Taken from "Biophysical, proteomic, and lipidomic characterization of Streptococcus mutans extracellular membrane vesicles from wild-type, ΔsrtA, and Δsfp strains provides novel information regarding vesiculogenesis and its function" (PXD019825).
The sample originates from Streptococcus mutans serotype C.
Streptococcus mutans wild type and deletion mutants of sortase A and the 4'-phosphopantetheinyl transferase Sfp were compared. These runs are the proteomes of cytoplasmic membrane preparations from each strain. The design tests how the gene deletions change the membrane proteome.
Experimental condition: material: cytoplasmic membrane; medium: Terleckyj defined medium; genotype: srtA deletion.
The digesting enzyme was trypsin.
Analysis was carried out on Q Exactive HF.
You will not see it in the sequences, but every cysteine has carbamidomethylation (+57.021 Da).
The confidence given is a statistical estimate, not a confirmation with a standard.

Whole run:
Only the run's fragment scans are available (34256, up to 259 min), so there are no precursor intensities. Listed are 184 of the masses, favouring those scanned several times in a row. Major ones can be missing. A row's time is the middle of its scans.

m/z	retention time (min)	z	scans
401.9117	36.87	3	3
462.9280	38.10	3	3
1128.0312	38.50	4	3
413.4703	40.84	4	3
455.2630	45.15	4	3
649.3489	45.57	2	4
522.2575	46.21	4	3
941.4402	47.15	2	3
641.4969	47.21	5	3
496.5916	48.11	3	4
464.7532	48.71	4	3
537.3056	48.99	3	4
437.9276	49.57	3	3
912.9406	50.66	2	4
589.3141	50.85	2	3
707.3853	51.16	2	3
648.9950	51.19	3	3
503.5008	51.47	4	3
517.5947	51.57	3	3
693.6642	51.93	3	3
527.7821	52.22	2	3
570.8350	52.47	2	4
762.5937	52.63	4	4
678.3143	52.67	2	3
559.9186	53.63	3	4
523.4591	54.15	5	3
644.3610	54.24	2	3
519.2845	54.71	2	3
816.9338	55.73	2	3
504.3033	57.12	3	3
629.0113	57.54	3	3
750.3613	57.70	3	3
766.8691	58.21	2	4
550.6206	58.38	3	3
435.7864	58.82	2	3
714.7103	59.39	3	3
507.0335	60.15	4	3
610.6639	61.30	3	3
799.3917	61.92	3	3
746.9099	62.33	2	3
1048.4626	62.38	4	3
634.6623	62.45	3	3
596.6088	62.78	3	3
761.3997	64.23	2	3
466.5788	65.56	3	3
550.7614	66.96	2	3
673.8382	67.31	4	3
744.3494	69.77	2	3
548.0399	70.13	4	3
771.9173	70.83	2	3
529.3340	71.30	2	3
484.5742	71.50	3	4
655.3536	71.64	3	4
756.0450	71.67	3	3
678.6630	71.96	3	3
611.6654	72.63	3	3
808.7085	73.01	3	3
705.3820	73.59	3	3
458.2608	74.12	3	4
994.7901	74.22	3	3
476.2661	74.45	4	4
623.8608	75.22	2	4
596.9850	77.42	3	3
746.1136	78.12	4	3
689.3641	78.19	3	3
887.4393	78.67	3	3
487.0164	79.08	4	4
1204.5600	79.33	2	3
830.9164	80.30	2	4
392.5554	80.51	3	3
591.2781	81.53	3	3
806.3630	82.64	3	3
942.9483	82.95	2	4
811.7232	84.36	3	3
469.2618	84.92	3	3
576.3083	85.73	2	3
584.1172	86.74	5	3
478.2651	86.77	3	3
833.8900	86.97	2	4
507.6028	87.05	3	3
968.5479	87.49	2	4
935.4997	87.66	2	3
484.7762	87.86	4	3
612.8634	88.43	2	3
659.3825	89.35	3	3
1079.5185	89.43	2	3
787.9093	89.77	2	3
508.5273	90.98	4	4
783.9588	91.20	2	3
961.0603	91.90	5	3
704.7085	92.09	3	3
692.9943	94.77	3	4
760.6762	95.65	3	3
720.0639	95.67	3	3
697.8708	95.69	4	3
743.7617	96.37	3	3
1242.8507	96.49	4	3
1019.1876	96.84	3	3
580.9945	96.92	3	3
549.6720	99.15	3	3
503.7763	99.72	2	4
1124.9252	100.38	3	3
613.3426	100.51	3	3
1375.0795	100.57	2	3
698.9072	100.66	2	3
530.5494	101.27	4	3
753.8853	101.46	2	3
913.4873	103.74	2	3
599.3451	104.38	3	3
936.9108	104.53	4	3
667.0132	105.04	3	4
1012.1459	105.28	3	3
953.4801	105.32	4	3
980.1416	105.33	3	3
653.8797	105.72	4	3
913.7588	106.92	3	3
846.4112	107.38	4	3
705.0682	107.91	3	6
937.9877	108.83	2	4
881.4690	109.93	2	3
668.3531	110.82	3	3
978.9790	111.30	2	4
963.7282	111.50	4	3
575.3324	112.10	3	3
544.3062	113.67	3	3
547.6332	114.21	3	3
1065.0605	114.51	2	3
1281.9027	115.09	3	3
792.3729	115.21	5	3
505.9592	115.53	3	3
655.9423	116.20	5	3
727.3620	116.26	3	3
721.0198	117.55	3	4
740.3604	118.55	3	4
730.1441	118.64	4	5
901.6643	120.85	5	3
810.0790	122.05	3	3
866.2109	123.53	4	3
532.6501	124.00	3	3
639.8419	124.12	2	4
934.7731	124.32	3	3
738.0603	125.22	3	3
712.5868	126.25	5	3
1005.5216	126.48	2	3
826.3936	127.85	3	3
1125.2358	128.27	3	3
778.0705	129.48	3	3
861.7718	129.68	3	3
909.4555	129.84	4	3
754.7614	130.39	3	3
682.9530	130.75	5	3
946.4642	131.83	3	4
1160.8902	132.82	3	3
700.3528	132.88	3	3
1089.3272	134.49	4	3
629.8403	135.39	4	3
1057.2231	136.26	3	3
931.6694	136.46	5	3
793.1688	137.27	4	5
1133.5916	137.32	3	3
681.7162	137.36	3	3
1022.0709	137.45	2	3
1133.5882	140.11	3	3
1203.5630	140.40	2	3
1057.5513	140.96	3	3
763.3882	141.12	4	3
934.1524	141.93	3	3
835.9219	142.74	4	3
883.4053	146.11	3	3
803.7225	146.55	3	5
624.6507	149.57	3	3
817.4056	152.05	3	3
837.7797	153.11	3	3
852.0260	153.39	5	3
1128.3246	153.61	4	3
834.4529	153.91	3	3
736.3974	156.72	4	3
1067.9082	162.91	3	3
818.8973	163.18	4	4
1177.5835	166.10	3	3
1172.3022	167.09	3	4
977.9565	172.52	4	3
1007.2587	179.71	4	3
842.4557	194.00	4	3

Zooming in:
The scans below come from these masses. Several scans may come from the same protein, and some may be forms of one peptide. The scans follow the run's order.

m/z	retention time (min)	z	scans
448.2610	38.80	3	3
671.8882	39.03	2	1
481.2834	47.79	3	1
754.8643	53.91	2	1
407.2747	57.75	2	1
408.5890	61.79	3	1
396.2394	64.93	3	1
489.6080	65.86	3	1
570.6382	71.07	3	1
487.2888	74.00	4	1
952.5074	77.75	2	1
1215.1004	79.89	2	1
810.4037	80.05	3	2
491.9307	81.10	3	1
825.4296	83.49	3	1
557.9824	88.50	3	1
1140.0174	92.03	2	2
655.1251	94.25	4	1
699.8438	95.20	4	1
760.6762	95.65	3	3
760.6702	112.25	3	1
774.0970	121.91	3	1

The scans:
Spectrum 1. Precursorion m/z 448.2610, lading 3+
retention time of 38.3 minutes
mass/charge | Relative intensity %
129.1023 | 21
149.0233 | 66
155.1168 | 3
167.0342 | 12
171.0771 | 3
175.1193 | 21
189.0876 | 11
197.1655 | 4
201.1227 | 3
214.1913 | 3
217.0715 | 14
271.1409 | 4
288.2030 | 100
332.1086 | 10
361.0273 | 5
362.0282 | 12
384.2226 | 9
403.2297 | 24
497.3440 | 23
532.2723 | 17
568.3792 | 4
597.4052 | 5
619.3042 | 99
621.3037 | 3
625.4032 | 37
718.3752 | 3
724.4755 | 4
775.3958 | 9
Interpreted peaks: y1 175.1193 | a2 214.1913 | internal AAAG 271.1409 | y2 288.2030 | internal SED 332.1086 | y3 403.2297 | b5 497.3440 | y4 532.2723 | b6 568.3792 | a7 597.4052 | y5 619.3042 | b7 625.4032 | y6 718.3752 | b8 724.4755 | y7 775.3958
Possible identities:
1. KILAAAGVSEDIR: 0.99
From: Small ribosomal subunit protein uS13 (rpsM, Q8DS35)

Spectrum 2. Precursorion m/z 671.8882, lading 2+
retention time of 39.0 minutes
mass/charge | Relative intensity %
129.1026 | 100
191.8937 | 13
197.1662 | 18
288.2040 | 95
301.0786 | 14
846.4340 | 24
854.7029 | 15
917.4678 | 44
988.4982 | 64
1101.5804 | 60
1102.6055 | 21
Interpreted peaks: y2 288.2040 | y8 846.4340 | y9 917.4678 | y10 988.4982 | y11 1101.5804
Possible identities:
1. KILAAAGVSEDIR: 0.90
From: Small ribosomal subunit protein uS13 (rpsM, Q8DS35)

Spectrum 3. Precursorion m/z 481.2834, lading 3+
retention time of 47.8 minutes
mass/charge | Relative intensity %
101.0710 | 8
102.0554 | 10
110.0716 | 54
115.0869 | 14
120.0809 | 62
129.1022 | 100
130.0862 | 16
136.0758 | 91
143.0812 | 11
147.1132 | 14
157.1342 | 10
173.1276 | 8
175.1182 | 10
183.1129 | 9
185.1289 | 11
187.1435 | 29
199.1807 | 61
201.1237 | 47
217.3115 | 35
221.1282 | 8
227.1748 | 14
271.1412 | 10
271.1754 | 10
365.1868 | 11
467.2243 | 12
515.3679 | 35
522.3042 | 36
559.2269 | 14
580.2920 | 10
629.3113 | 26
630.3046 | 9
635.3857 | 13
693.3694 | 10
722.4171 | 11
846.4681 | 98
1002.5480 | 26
Interpreted peaks: E immonium 102.0554 | y1-H2O 129.1022 | y1-NH3 130.0862 | y1 147.1132 | a2 199.1807 | b2 227.1748 | internal AAAG 271.1412 | y4 515.3679 | y7 846.4681 | y9 1002.5480
Possible identities:
1. ILAAAGVSEDIRVK: 0.90
From: Small ribosomal subunit protein uS13 (rpsM, Q8DS35)
Further peaks fit a co-eluting peptide: HYGSNYSIAYLR, charge 3, m/z 481.91; its peaks: y1 175.1182 | y4 522.3042 | b5 559.2269 | y5 635.3857 | y6 722.4171

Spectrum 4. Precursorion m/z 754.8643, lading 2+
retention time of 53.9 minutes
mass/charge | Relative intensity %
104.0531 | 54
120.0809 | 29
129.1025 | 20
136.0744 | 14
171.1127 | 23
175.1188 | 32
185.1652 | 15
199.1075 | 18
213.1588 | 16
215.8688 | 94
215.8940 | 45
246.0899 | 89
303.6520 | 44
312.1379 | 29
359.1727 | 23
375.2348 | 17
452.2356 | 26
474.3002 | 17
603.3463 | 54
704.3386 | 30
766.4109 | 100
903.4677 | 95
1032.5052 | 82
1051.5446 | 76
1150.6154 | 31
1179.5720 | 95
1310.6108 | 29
Interpreted peaks: M immonium 104.0531 | F immonium 120.0809 | Y immonium 136.0744 | a2 171.1127 | y1 175.1188 | internal VI-CO 185.1652 | b2 199.1075 | internal VI 213.1588 | b3-H2O 312.1379 | y3 375.2348 | y7 2+ 452.2356 | y4 474.3002 | y5 603.3463 | y11 2+ 704.3386 | y6 766.4109 | y7 903.4677 | y8 1032.5052 | y9 1179.5720 | y10 1310.6108
Possible identities:
1. TPMFEHYEVISR: 0.99
From: a variant or close relative of Histidine--tRNA ligase (hisS, Q8CWW2)

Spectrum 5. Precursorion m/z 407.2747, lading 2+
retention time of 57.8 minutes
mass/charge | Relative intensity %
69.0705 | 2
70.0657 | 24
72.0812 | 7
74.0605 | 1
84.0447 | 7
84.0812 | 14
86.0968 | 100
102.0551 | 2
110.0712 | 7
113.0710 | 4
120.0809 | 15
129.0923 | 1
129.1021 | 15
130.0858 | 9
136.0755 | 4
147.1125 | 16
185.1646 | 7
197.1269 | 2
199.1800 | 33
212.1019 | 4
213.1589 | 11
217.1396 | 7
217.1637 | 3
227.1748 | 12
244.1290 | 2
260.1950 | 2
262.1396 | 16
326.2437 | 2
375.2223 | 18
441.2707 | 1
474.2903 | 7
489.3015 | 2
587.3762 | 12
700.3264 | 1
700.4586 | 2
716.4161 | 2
Interpreted peaks: V immonium 72.0812 | K-NH3 immonium 84.0812 | L/I immonium 86.0968 | y1-H2O 129.1021 | y1-NH3 130.0858 | y1 147.1125 | internal LV-CO 185.1646 | a2 199.1800 | internal LV 213.1589 | b2 227.1748 | y2-H2O 244.1290 | y2 262.1396 | internal LLV 326.2437 | y3 375.2223 | internal LVID 441.2707 | y4 474.2903 | y5 587.3762 | y6 700.4586
Possible identities:
1. LLLVIDK: 0.99
From: Histidine--tRNA ligase (hisS, Q8CWW2)

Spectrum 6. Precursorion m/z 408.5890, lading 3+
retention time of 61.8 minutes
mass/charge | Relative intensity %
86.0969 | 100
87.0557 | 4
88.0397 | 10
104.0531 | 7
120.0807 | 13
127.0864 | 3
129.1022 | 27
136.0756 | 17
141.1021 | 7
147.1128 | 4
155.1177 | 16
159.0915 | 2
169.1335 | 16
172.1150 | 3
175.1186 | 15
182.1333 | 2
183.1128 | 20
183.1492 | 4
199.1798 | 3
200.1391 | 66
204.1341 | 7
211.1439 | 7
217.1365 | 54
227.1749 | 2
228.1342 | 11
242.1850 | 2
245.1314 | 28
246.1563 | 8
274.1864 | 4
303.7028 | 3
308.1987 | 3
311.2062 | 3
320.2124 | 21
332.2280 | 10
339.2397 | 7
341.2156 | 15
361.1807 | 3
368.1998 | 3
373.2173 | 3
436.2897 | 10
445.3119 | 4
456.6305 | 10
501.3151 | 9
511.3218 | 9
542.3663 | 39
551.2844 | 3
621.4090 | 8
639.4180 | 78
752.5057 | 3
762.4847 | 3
Interpreted peaks: L/I immonium 86.0969 | a1 87.0557 | M immonium 104.0531 | y1-H2O 129.1022 | y1 147.1128 | internal IP-CO 183.1492 | internal LL-CO 199.1798 | a2 200.1391 | y2 204.1341 | internal IP 211.1439 | internal LM-CO 217.1365 | internal LL 227.1749 | b2 228.1342 | internal LK 242.1850 | internal LM 245.1314 | internal IPP 308.1987 | y6 2+ 320.2124 | y3 332.2280 | internal PLK 339.2397 | b3 341.2156 | internal PPLK 436.2897 | y4 445.3119 | y5 542.3663 | y6 639.4180 | y7 752.5057
Possible identities:
1. NLLMIPPLKGK: 0.99
From: RNA-binding transcriptional accessory protein (IGS65_004305, A0AAX1K4J3)

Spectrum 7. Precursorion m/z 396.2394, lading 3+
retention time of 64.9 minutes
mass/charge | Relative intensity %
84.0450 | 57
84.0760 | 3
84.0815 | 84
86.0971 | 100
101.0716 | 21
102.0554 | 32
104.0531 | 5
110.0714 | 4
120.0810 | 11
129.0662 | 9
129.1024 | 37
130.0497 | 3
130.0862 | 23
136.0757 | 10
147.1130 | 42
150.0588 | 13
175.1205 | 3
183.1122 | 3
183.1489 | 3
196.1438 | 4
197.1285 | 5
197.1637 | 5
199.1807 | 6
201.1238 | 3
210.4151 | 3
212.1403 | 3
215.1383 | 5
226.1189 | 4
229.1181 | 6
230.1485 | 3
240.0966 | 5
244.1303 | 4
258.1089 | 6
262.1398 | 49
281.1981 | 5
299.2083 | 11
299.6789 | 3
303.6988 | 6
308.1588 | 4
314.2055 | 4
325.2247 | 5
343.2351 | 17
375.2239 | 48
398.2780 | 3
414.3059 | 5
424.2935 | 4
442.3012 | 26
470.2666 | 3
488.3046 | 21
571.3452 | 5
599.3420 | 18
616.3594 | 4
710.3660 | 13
Interpreted peaks: E-H2O immonium 84.0450 | K-NH3 immonium 84.0815 | L/I immonium 86.0971 | Q immonium 101.0716 | E immonium 102.0554 | y1-H2O 129.1024 | y1-NH3 130.0862 | y1 147.1130 | internal TL-H2O 197.1285 | internal VE-CO 201.1238 | b2-H2O 212.1403 | internal TL 215.1383 | internal VE 229.1181 | b2 230.1485 | internal EQ-H2O 240.0966 | y2-H2O 244.1303 | internal EQ 258.1089 | y2 262.1398 | y5-H2O 2+ 299.6789 | internal TLV 314.2055 | b3-H2O 325.2247 | b3 343.2351 | y3 375.2239 | a4 414.3059 | b4-H2O 424.2935 | b4 442.3012 | y4 488.3046 | b5 571.3452 | y5-NH3 599.3420 | y5 616.3594
Possible identities:
1. KTLVEQILDK: 0.99
From: Cys-tRNA(Pro)/Cys-tRNA(Cys) deacylase (IGS65_004535, A0AAX1K4T4)

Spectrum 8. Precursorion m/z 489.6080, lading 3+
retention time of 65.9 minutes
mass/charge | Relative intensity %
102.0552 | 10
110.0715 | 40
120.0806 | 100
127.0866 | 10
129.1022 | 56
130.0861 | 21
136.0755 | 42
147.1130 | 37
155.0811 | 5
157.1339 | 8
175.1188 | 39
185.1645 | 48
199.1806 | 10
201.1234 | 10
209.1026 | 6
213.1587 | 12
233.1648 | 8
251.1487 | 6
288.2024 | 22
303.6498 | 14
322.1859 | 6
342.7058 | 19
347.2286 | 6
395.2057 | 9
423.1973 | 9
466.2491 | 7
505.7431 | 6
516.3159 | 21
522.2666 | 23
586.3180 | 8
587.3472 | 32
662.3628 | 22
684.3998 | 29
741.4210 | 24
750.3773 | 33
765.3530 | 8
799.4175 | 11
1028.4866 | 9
Interpreted peaks: none made
Possible identities: unassigned

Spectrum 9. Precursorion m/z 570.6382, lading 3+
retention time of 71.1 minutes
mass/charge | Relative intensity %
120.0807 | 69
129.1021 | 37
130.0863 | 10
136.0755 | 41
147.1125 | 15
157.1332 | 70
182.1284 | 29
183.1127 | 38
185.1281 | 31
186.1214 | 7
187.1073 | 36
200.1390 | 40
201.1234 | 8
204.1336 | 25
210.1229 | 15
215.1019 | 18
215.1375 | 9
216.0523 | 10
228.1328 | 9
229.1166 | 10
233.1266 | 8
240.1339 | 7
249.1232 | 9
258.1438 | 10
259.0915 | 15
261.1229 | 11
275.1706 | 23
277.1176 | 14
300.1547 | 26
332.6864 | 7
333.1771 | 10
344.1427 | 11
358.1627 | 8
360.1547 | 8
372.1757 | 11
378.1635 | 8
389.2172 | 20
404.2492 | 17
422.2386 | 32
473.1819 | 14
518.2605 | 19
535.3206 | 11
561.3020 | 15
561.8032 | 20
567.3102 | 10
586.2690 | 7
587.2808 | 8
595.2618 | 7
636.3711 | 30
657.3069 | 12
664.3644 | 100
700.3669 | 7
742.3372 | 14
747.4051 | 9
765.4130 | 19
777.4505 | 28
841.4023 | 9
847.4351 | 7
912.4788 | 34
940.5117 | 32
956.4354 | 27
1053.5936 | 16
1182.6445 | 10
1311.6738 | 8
Interpreted peaks: y1-H2O 129.1021 | y1-NH3 130.0863 | Y immonium 136.0755 | y1 147.1125 | a2 157.1332 | b2 185.1281 | y2-H2O 258.1438 | b3 300.1547 | y5 2+ 332.6864 | internal DVE 344.1427 | internal VEE 358.1627 | internal EEL 372.1757 | internal PYK 389.2172 | y3 404.2492 | internal PYKE 518.2605 | y4 567.3102 | b6 657.3069 | y5 664.3644 | y6 777.4505 | y7 940.5117 | y8 1053.5936 | y9 1182.6445 | y10 1311.6738
Possible identities:
1. LADVEELYLPYKEK: 0.99
From: RNA-binding transcriptional accessory protein (IGS65_004305, A0AAX1K4J3)

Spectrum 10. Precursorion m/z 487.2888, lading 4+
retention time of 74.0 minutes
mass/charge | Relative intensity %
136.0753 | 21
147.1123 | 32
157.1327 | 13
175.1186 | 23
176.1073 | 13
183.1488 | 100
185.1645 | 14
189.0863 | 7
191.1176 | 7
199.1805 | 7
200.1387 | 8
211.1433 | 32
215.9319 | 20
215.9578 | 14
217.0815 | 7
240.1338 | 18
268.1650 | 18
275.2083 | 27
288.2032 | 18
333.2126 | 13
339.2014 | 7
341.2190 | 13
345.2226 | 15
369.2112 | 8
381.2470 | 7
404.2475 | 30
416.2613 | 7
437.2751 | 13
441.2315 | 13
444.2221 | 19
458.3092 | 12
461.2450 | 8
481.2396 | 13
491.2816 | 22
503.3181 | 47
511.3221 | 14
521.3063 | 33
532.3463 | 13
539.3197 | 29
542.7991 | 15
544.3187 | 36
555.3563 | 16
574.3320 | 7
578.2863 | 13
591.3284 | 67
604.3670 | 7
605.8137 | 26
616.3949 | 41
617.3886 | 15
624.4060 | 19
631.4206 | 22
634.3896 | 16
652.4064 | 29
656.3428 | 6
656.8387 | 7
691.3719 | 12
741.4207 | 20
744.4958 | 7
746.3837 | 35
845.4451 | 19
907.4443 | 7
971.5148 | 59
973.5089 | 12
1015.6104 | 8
Interpreted peaks: y1 147.1123 | internal GPL 268.1650 | y2 275.2083 | a4 341.2190 | b4 369.2112 | internal GPLI 381.2470 | y3 404.2475 | internal PITE 441.2315 | internal ITEH 481.2396 | y4 491.2816 | a6 511.3221 | b6-H2O 521.3063 | b6 539.3197 | y9 2+ 542.7991 | y10 2+ 591.3284 | y5 604.3670 | a7 624.4060 | b7-H2O 634.3896 | b7 652.4064 | internal PITEHL 691.3719 | y6 741.4207 | y8 971.5148
Possible identities:
1. TGPLIGIIPITEHLSEKK: 0.99
From: Cys-tRNA(Pro)/Cys-tRNA(Cys) deacylase (IGS65_004535, A0AAX1K4T4)
Further peaks fit a co-eluting peptide: KFANIGDVIVASVK, charge 3, m/z 487.62; its peaks: y3 333.2126 | y5 503.3181 | b5 574.3320 | b7 746.3837 | b8 845.4451

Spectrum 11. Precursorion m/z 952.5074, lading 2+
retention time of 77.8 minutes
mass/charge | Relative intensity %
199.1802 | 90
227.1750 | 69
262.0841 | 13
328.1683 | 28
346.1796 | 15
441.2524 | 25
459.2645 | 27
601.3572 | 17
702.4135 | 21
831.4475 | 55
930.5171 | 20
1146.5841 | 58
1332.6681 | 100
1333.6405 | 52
Interpreted peaks: a2 199.1802 | b2 227.1750 | internal IMT-H2O 328.1683 | internal IMT 346.1796 | b4-H2O 441.2524 | b4 459.2645 | y6 601.3572 | y7 702.4135 | y8 831.4475 | y9 930.5171 | y11 1146.5841 | y13 1332.6681
Possible identities:
1. LIMTLGESEVETGQVAVK: 0.90
From: Histidine--tRNA ligase (hisS, Q8CWW2)

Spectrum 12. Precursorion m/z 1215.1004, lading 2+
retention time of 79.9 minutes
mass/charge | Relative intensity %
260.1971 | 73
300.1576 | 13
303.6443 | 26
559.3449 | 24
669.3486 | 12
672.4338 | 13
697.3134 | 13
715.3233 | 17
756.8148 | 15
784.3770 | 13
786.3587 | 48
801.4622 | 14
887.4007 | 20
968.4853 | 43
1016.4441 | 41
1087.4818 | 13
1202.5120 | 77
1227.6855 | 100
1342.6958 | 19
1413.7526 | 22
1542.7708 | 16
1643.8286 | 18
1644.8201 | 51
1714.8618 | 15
Interpreted peaks: y2 260.1971 | y5 559.3449 | y6 672.4338 | b6-H2O 697.3134 | b6 715.3233 | b14-NH3 2+ 756.8148 | b7 786.3587 | y7 801.4622 | b8 887.4007 | b9 1016.4441 | b10 1087.4818 | b11 1202.5120 | y11 1227.6855 | y12 1342.6958 | y13 1413.7526 | y14 1542.7708 | y15 1643.8286 | y16 1714.8618
Possible identities:
1. KQEEEAATEADPTEVELLADIK: 0.90
From: Large-conductance mechanosensitive channel (mscL, A0AAX1K4D4)

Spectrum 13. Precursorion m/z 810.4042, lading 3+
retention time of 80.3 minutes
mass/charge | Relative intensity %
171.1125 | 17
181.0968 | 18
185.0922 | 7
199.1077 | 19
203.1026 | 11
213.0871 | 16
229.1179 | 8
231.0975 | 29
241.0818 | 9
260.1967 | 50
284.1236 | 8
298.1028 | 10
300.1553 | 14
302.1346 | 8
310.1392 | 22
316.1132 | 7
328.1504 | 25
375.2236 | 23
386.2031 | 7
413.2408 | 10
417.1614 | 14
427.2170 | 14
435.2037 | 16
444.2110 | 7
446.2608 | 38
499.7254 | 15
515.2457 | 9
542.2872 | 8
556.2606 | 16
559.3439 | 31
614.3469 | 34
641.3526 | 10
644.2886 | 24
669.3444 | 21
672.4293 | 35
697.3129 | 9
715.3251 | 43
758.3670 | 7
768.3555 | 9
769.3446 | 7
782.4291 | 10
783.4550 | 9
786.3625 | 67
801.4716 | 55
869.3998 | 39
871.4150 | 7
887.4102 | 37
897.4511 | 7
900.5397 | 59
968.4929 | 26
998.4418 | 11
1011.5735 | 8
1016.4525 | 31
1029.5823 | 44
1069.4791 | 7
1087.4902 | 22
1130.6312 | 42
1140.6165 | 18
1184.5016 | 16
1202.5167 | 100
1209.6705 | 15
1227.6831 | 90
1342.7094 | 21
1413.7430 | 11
Same neutral mass as scan 12, at another charge and at about the same time. The peaks in common include scan 12's b11, y2, y5, y6, y7, y11, y12 and y13.
Interpreted peaks: internal PT-CO 171.1125 | internal PT-H2O 181.0968 | b3-NH3 2+ 185.0922 | internal PT 199.1077 | internal TE-CO 203.1026 | internal DP 213.0871 | internal EV 229.1179 | internal TE 231.0975 | y2 260.1967 | internal ADP 284.1236 | internal EAD-H2O 298.1028 | internal LAD 300.1553 | internal ATE 302.1346 | internal PTE-H2O 310.1392 | internal EAD 316.1132 | internal PTE 328.1504 | y3 375.2236 | b3 386.2031 | internal LLAD 413.2408 | internal TEAD 417.1614 | internal PTEV 427.2170 | b8-H2O 2+ 435.2037 | b8 2+ 444.2110 | y4 446.2608 | b9-H2O 2+ 499.7254 | b4 515.2457 | internal PTEVE 556.2606 | y5 559.3439 | y11 2+ 614.3469 | b5 644.2886 | internal PTEVEL 669.3444 | y6 672.4293 | b6-H2O 697.3129 | b6 715.3251 | a7 758.3670 | b7-H2O 768.3555 | y7-H2O 783.4550 | b7 786.3625 | y7 801.4716 | b8-H2O 869.3998 | b8 887.4102 | y8 900.5397 | b9-H2O 998.4418 | y9-H2O 1011.5735 | b9 1016.4525 | y9 1029.5823 | b10-H2O 1069.4791 | b10 1087.4902 | y10 1130.6312 | b11-H2O 1184.5016 | b11 1202.5167 | y11-H2O 1209.6705 | y11 1227.6831 | y12 1342.7094 | y13 1413.7430
Possible identities:
1. KQEEEAATEADPTEVELLADIK: 0.99
From: Large-conductance mechanosensitive channel (mscL, A0AAX1K4D4)

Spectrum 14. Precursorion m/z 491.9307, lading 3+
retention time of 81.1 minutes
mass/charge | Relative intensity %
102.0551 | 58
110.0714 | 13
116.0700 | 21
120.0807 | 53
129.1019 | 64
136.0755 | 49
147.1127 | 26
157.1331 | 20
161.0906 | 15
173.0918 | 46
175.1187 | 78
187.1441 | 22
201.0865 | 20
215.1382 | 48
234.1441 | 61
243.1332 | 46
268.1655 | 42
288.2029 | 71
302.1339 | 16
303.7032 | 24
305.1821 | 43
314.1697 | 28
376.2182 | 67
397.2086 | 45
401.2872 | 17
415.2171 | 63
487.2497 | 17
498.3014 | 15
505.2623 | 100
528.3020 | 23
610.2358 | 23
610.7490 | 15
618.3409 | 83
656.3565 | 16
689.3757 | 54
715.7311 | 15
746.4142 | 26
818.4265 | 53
Interpreted peaks: E immonium 102.0551 | y1-H2O 129.1019 | y1 147.1127 | internal TA 173.0918 | a2 187.1441 | internal AE 201.0865 | b2 215.1382 | y2 234.1441 | internal EL 243.1332 | b3-H2O 268.1655 | internal TAE 302.1339 | y3 305.1821 | internal AEL 314.1697 | y4 376.2182 | b4-H2O 397.2086 | b4 415.2171 | y5-H2O 487.2497 | y5 505.2623 | b5 528.3020 | y6 618.3409 | b6 656.3565 | y7 689.3757 | y8 818.4265
Possible identities:
1. LTAELQEAIEAASK: 0.99
From: RNA-binding transcriptional accessory protein (IGS65_004305, A0AAX1K4J3)

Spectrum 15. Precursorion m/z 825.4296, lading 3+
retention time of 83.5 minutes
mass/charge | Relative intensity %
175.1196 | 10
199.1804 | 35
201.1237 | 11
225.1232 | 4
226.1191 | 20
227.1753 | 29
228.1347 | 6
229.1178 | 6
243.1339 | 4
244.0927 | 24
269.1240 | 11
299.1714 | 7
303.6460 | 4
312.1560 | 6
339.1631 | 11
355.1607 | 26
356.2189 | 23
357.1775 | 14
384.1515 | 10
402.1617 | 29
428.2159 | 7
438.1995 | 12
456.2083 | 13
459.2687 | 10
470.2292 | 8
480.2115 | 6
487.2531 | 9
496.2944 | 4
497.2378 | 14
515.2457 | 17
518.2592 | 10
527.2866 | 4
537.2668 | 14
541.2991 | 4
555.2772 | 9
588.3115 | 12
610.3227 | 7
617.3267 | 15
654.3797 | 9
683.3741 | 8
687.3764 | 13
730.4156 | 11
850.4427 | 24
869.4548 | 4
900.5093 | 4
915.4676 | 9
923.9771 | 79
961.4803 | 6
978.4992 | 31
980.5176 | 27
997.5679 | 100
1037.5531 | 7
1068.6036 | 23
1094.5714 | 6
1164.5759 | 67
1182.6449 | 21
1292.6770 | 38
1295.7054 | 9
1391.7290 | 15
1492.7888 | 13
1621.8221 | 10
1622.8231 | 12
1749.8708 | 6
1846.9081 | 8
Interpreted peaks: y1 175.1196 | internal TV 201.1237 | internal PQ 226.1191 | internal DI 229.1178 | internal QD 244.0927 | b3-H2O 269.1240 | internal PQE 355.1607 | internal QDI 357.1775 | b4-H2O 384.1515 | b4 402.1617 | internal PQET 456.2083 | y4 459.2687 | a5 487.2531 | b5-H2O 497.2378 | b5 515.2457 | internal PQETV 555.2772 | y5 588.3115 | b6-H2O 610.3227 | internal PQETVK 683.3741 | y6 687.3764 | y7 850.4427 | y15-NH3 2+ 915.4676 | y15 2+ 923.9771 | y8-NH3 961.4803 | y8 978.4992 | y16 2+ 980.5176 | y18 2+ 1094.5714 | y9 1164.5759 | y10 1292.6770 | y11 1391.7290 | y12 1492.7888 | y13 1621.8221 | y13 iso1 1622.8231 | y14 1749.8708
Possible identities:
1. GTQDILPQETVKWQYVENVAR: 0.99
From: Histidine--tRNA ligase (hisS, Q8CWW2)
Further peaks fit a co-eluting peptide: LLELNAPGIIVQNEK, charge 2, m/z 825.97; its peaks: b2 227.1753 | b3 356.2189 | y4 518.2592 | y5 617.3267 | b6 654.3797 | y8 900.5093 | y9 997.5679 | y10 1068.6036 | y11 1182.6449

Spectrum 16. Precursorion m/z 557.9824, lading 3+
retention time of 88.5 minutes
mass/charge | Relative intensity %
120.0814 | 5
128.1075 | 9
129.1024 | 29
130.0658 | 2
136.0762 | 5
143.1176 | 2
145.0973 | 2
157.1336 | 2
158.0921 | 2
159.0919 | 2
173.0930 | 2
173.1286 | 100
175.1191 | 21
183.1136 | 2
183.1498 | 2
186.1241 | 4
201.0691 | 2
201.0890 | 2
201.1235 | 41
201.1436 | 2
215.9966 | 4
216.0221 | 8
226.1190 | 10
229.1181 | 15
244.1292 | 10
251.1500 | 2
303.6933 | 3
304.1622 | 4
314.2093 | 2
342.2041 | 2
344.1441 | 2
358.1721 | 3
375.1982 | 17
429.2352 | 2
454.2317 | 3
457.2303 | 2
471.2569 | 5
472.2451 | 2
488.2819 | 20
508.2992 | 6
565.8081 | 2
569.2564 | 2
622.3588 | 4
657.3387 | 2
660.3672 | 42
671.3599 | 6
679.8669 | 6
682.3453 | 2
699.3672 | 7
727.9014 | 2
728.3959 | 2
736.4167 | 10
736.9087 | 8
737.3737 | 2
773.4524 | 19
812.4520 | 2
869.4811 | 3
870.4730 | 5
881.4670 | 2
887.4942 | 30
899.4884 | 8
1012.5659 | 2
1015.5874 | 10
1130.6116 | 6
Interpreted peaks: internal TA-CO 145.0973 | y1-NH3 158.0921 | internal TA 173.0930 | a2 173.1286 | y1 175.1191 | b2-H2O 183.1136 | internal AE 201.0890 | b2 201.1235 | internal ID 229.1181 | internal DK 244.1292 | y2 304.1622 | b3 314.2093 | internal IID 342.2041 | internal DLD 344.1441 | y3-NH3 358.1721 | y3 375.1982 | b4 429.2352 | internal IDLD 457.2303 | y4-NH3 471.2569 | y4 488.2819 | y9 2+ 508.2992 | y10 2+ 565.8081 | y11 2+ 622.3588 | b6 657.3387 | y6 660.3672 | y12-NH3 2+ 671.3599 | y12 2+ 679.8669 | y13-NH3 2+ 727.9014 | y13 2+ 736.4167 | y7 773.4524 | y8-H2O 869.4811 | y8-NH3 870.4730 | b8-H2O 881.4670 | y8 887.4942 | b8 899.4884 | b9 1012.5659 | y9 1015.5874 | y10 1130.6116
Possible identities:
1. SIIDLDKNLTALAER: 0.99
From: RNA-binding transcriptional accessory protein (IGS65_004305, A0AAX1K4J3)

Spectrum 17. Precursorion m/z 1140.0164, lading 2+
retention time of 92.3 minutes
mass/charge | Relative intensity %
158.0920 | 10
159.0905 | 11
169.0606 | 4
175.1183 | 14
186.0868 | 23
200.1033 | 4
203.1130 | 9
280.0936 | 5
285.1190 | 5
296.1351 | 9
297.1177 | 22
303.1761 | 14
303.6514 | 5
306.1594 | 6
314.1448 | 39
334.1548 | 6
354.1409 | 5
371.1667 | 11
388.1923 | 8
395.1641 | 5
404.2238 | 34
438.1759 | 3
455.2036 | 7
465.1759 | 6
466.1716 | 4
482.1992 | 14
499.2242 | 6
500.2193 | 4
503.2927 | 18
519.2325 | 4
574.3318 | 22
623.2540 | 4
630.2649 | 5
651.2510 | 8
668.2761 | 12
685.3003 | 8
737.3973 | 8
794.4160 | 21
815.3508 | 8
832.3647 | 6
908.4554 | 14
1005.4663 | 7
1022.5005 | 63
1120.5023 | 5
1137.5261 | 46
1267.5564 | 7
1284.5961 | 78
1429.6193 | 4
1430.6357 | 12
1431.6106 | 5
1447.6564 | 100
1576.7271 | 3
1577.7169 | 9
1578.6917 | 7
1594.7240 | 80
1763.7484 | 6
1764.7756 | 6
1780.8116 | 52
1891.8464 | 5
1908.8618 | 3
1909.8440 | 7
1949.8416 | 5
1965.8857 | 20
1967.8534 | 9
Interpreted peaks: a2 158.0920 | W immonium 159.0905 | b2-NH3 169.0606 | y1 175.1183 | b2 186.0868 | internal AQ 200.1033 | b3-H2O 296.1351 | b3-NH3 297.1177 | y3 303.1761 | internal WF-CO 306.1594 | b3 314.1448 | internal WF 334.1548 | b4-NH3 354.1409 | b4 371.1667 | y4 404.2238 | b5-NH3 482.1992 | b5 499.2242 | y5 503.2927 | internal GQWF 519.2325 | y6 574.3318 | b6-NH3 668.2761 | b6 685.3003 | y7 737.3973 | y8 794.4160 | b7-NH3 815.3508 | b7 832.3647 | y9 908.4554 | y10-NH3 1005.4663 | y10 1022.5005 | y11-NH3 1120.5023 | y11 1137.5261 | y12-NH3 1267.5564 | y12 1284.5961 | y13-NH3 1430.6357 | y13 1447.6564 | y14-H2O 1576.7271 | y14 1594.7240 | y15 1780.8116 | y16-NH3 1891.8464 | y16 1908.8618 | y17 1965.8857
Possible identities:
1. NAQGQWFYFDNNGYAVTGAR: 0.99
From: Glucosyltransferase-I (gtfB, P08987)

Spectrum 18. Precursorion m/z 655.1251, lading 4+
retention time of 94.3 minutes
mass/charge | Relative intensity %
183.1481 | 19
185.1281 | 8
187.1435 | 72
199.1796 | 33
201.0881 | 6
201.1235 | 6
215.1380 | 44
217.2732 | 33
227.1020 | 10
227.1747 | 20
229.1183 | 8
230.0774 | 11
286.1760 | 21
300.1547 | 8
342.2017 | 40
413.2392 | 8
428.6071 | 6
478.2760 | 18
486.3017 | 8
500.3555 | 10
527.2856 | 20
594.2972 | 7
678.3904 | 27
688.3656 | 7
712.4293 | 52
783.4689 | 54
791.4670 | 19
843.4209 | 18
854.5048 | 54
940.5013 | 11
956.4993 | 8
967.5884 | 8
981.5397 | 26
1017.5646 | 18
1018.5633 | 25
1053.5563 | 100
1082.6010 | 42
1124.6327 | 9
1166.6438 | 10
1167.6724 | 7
Interpreted peaks: a2 187.1435 | b2 215.1380 | b3 286.1760 | y9 2+ 527.2856 | y7 843.4209 | b10-H2O 940.5013 | y8 956.4993 | y9 1053.5563 | y10 1166.6438
Possible identities:
1. TLALTGDKTGPLIGIIPITEHLSEK: 0.90
From: Cys-tRNA(Pro)/Cys-tRNA(Cys) deacylase (IGS65_004535, A0AAX1K4T4)

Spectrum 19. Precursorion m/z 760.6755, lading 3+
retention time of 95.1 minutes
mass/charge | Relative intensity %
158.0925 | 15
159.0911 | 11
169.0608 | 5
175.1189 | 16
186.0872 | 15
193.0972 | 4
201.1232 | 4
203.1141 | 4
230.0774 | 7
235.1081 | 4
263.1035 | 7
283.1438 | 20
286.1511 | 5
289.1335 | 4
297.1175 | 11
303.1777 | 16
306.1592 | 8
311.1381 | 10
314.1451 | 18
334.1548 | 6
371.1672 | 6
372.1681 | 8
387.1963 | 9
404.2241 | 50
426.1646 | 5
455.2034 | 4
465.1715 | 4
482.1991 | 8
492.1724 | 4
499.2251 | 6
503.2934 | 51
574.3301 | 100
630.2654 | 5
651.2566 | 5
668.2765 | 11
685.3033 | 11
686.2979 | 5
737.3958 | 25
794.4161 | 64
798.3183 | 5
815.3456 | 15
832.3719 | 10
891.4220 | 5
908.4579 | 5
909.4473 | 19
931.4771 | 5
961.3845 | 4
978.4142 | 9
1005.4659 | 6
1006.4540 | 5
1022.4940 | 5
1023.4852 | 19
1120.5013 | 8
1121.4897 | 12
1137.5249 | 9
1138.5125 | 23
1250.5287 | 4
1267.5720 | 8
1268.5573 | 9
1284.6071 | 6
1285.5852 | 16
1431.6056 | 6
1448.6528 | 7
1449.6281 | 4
Against scan 17, the neutral mass is about 0.99 Da heavier. Recurring here: that scan's b7, y1, y3, y4, y5, y6, y7 and y8. Moved by the same mass: that scan's y9 to 909.4473, y10 to 1023.4852, y11 to 1138.5125, y12 to 1285.5852, y13 to 1448.6528.
Interpreted peaks: a2 158.0925 | W immonium 159.0911 | b2-NH3 169.0608 | y1 175.1189 | b2 186.0872 | internal VT 201.1232 | internal DN 230.0774 | internal YA 235.1081 | internal FD 263.1035 | internal FY-CO 283.1438 | a3 286.1511 | b3-NH3 297.1175 | y3 303.1777 | internal WF-CO 306.1592 | internal FY 311.1381 | b3 314.1451 | internal WF 334.1548 | b4 371.1672 | internal GQW 372.1681 | y4-NH3 387.1963 | y4 404.2241 | internal YFD 426.1646 | b5-NH3 482.1991 | internal FDNN[Deamidated] 492.1724 | b5 499.2251 | y5 503.2934 | y6 574.3301 | b6-NH3 668.2765 | b6 685.3033 | y7 737.3958 | y8 794.4161 | b7-NH3 815.3456 | b7 832.3719 | y9 909.4473 | b8-NH3 978.4142 | y10-H2O 1005.4659 | y10-NH3 1006.4540 | y10 1023.4852 | y11-H2O 1120.5013 | y11-NH3 1121.4897 | y11 1138.5125 | y12-H2O 1267.5720 | y12-NH3 1268.5573 | y12 1285.5852 | y13-NH3 1431.6056 | y13 1448.6528
Possible identities:
1. NAQGQWFYFDNN[Deamidated]GYAVTGAR: 0.90
2. NAQGQWFYFDN[Deamidated]NGYAVTGAR: 0.10
These differ only in where the modification sits.
From: Glucosyltransferase-I (gtfB, P08987)

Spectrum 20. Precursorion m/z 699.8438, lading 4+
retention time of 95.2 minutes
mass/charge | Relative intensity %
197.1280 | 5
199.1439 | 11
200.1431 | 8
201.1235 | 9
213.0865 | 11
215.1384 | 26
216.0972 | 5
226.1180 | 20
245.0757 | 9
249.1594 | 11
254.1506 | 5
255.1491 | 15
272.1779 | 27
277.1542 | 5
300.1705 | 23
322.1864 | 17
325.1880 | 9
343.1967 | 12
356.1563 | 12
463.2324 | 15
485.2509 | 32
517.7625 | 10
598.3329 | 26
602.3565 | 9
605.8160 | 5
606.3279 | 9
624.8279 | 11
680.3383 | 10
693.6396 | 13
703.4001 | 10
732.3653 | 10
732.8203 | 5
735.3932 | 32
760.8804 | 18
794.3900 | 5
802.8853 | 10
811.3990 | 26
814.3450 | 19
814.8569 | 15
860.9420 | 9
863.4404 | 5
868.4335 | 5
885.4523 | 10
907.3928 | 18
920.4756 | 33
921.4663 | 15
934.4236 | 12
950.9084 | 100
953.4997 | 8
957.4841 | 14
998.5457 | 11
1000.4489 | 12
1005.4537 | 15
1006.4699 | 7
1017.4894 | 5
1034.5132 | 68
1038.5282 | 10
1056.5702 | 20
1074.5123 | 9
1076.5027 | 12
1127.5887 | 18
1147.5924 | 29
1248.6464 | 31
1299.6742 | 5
Interpreted peaks: internal TI-H2O 197.1280 | internal VT 201.1235 | internal TI 215.1384 | internal SQ 216.0972 | internal ED 245.0757 | internal LY-CO 249.1594 | a2 272.1779 | internal LY 277.1542 | b2 300.1705 | y2 322.1864 | internal QTI-H2O 325.1880 | internal QTI 343.1967 | b3 463.2324 | y3 485.2509 | y8 2+ 517.7625 | y4 598.3329 | y10 2+ 624.8279 | y11-NH3 2+ 680.3383 | y12 2+ 732.3653 | y5 735.3932 | y13 2+ 760.8804 | y14-NH3 2+ 802.8853 | y14 2+ 811.3990 | y15 2+ 860.9420 | y6 863.4404 | y7 920.4756 | b8 934.4236 | b9 1005.4537 | y8-NH3 1017.4894 | y8 1034.5132 | b10 1076.5027 | y9 1147.5924 | y10 1248.6464
Possible identities:
1. WLYLGEDGAAVTGSQTINGQHLYFR: 0.90
From: Glucosyltransferase-I (gtfB, P08987)

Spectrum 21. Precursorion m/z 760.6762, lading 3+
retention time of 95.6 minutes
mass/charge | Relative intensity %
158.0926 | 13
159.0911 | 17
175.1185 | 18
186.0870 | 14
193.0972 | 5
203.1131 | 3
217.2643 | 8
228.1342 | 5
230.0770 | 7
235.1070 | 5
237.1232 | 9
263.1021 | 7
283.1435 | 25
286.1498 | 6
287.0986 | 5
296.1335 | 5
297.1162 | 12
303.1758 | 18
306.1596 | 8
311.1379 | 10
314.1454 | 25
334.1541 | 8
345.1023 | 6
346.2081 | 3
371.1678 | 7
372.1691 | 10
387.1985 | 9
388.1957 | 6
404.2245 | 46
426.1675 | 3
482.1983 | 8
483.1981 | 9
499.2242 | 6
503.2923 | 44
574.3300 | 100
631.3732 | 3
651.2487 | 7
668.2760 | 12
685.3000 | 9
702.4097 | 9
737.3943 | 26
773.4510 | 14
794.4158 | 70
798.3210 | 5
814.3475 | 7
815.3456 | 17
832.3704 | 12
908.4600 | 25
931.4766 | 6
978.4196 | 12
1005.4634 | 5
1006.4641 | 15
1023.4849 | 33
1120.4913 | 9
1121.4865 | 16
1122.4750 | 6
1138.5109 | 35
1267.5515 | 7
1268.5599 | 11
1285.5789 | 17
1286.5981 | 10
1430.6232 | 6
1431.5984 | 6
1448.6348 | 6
The same precursor as scan 19. A modification may sit on another residue here, which would move the fragments between the two sites. Recurring here: that scan's y5, y6, y7, y8, y10, y11, y12 and y13.
Interpreted peaks: a2 158.0926 | W immonium 159.0911 | y1 175.1185 | b2 186.0870 | internal N[Deamidated]N 230.0770 | internal YA 235.1070 | internal FD 263.1021 | internal FY-CO 283.1435 | a3 286.1498 | internal N[Deamidated]NG 287.0986 | b3-H2O 296.1335 | b3-NH3 297.1162 | y3 303.1758 | internal WF-CO 306.1596 | internal FY 311.1379 | b3 314.1454 | internal WF 334.1541 | internal DN[Deamidated]N 345.1023 | b4 371.1678 | internal GQW 372.1691 | y4-NH3 387.1985 | y4 404.2245 | internal YFD 426.1675 | b5-NH3 482.1983 | b5 499.2242 | y5 503.2923 | y6 574.3300 | b6-NH3 668.2760 | b6 685.3000 | y7 737.3943 | y8 794.4158 | b7-NH3 815.3456 | b7 832.3704 | y9 908.4600 | y10-H2O 1005.4634 | y10-NH3 1006.4641 | y10 1023.4849 | y11-H2O 1120.4913 | y11-NH3 1121.4865 | y11 1138.5109 | y12-NH3 1268.5599 | y12 1285.5789 | y13-H2O 1430.6232 | y13 1448.6348
Possible identities:
1. NAQGQWFYFDN[Deamidated]NGYAVTGAR: 0.80
2. NAQGQWFYFDNN[Deamidated]GYAVTGAR: 0.20
These differ only in where the modification sits.
From: Glucosyltransferase-I (gtfB, P08987)

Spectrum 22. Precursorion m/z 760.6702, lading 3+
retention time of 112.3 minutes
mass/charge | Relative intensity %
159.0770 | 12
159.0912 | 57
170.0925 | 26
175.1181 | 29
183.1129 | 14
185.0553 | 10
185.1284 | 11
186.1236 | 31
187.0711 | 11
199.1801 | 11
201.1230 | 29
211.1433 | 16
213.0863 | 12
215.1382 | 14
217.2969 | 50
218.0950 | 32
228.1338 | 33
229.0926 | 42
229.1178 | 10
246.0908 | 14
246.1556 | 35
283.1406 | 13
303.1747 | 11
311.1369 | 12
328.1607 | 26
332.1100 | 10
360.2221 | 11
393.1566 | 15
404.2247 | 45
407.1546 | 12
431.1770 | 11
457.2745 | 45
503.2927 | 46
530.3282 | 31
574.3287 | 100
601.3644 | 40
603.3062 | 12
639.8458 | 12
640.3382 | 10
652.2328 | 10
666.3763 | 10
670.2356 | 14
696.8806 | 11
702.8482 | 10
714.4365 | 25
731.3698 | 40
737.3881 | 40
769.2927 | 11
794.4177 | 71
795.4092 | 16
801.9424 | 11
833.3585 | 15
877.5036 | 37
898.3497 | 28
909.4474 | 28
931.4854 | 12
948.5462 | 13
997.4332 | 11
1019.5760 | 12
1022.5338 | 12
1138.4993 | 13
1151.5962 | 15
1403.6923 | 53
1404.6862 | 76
The same precursor as scan 19, but 17 min later. Recurring here: that scan's y3, y4, y5, y6, y7, y8, y9 and y11.
Interpreted peaks: W immonium 159.0912 | y1 175.1181 | y2 246.1556 | y3 303.1747 | y4 404.2247 | internal N[Deamidated]GYA 407.1546 | y5 503.2927 | y6 574.3287 | y7 737.3881 | y8 794.4177 | y9 909.4474 | y11 1138.4993
Possible identities:
1. NAQGQWFYFDNN[Deamidated]GYAVTGAR: 0.70
2. N[Deamidated]AQGQWFYFDNNGYAVTGAR: 0.25
These differ only in where the modification sits.
From: Glucosyltransferase-I (gtfB, P08987)

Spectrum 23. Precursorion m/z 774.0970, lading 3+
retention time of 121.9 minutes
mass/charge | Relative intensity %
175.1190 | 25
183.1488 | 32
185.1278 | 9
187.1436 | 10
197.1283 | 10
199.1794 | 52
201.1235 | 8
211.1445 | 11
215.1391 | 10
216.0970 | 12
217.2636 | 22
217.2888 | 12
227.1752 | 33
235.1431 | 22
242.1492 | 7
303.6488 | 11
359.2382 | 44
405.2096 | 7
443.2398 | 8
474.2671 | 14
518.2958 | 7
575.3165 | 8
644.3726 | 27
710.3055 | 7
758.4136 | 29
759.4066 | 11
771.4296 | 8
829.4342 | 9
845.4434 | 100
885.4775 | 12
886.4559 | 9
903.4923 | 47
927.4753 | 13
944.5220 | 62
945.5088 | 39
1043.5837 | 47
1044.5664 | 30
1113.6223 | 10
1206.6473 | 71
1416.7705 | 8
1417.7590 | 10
Interpreted peaks: none made
Possible identities: no reliable match

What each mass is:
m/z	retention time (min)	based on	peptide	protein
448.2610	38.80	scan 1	KILAAAGVSEDIR	rpsM
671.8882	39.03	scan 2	KILAAAGVSEDIR	rpsM
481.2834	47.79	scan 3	ILAAAGVSEDIRVK	rpsM
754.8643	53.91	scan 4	TPMFEHYEVISR	a variant or close relative of hisS
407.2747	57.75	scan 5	LLLVIDK	hisS
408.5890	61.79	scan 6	NLLMIPPLKGK	RNA-binding transcriptional accessory protein (A0AAX1K4J3)
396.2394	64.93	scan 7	KTLVEQILDK	Cys-tRNA(Pro)/Cys-tRNA(Cys) deacylase (A0AAX1K4T4)
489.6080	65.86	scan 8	not assigned	-
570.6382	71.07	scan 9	LADVEELYLPYKEK	RNA-binding transcriptional accessory protein (A0AAX1K4J3)
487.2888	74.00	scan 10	TGPLIGIIPITEHLSEKK	Cys-tRNA(Pro)/Cys-tRNA(Cys) deacylase (A0AAX1K4T4)
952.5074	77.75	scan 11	LIMTLGESEVETGQVAVK	hisS
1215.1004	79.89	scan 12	KQEEEAATEADPTEVELLADIK	mscL
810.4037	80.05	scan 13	KQEEEAATEADPTEVELLADIK	mscL
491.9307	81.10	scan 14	LTAELQEAIEAASK	RNA-binding transcriptional accessory protein (A0AAX1K4J3)
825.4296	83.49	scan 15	GTQDILPQETVKWQYVENVAR	hisS
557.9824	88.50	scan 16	SIIDLDKNLTALAER	RNA-binding transcriptional accessory protein (A0AAX1K4J3)
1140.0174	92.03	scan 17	NAQGQWFYFDNNGYAVTGAR	gtfB
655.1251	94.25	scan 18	TLALTGDKTGPLIGIIPITEHLSEK	Cys-tRNA(Pro)/Cys-tRNA(Cys) deacylase (A0AAX1K4T4)
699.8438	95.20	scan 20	WLYLGEDGAAVTGSQTINGQHLYFR	gtfB
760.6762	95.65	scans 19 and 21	NAQGQWFYFDNN[Deamidated]GYAVTGAR (site uncertain)	gtfB
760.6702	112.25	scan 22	NAQGQWFYFDNN[Deamidated]GYAVTGAR (site uncertain)	gtfB
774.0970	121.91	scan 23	not assigned	-

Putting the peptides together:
- Scans 1, 2 and 3: 2 peptides of Small ribosomal subunit protein uS13 (rpsM, Q8DS35). These scans cover residues 32-46 of its 121 residues.
- Scans 4, 5, 11 and 15: 4 peptides of Histidine--tRNA ligase (hisS, Q8CWW2) or of its close relatives.
- Scans 6, 9, 14 and 16: 4 peptides of RNA-binding transcriptional accessory protein (IGS65_004305, A0AAX1K4J3). These scans cover residues 52-66, 80-107 and 297-307 of its 708 residues.
- Scans 7, 10 and 18: 3 peptides of Cys-tRNA(Pro)/Cys-tRNA(Cys) deacylase (IGS65_004535, A0AAX1K4T4). These scans cover residues 9-18 and 47-72 of its 157 residues.
- Scans 17, 19, 20, 21 and 22: 2 peptides of Glucosyltransferase-I (gtfB, P08987). These scans cover residues 1225-1249 and 1285-1304 of its 1476 residues.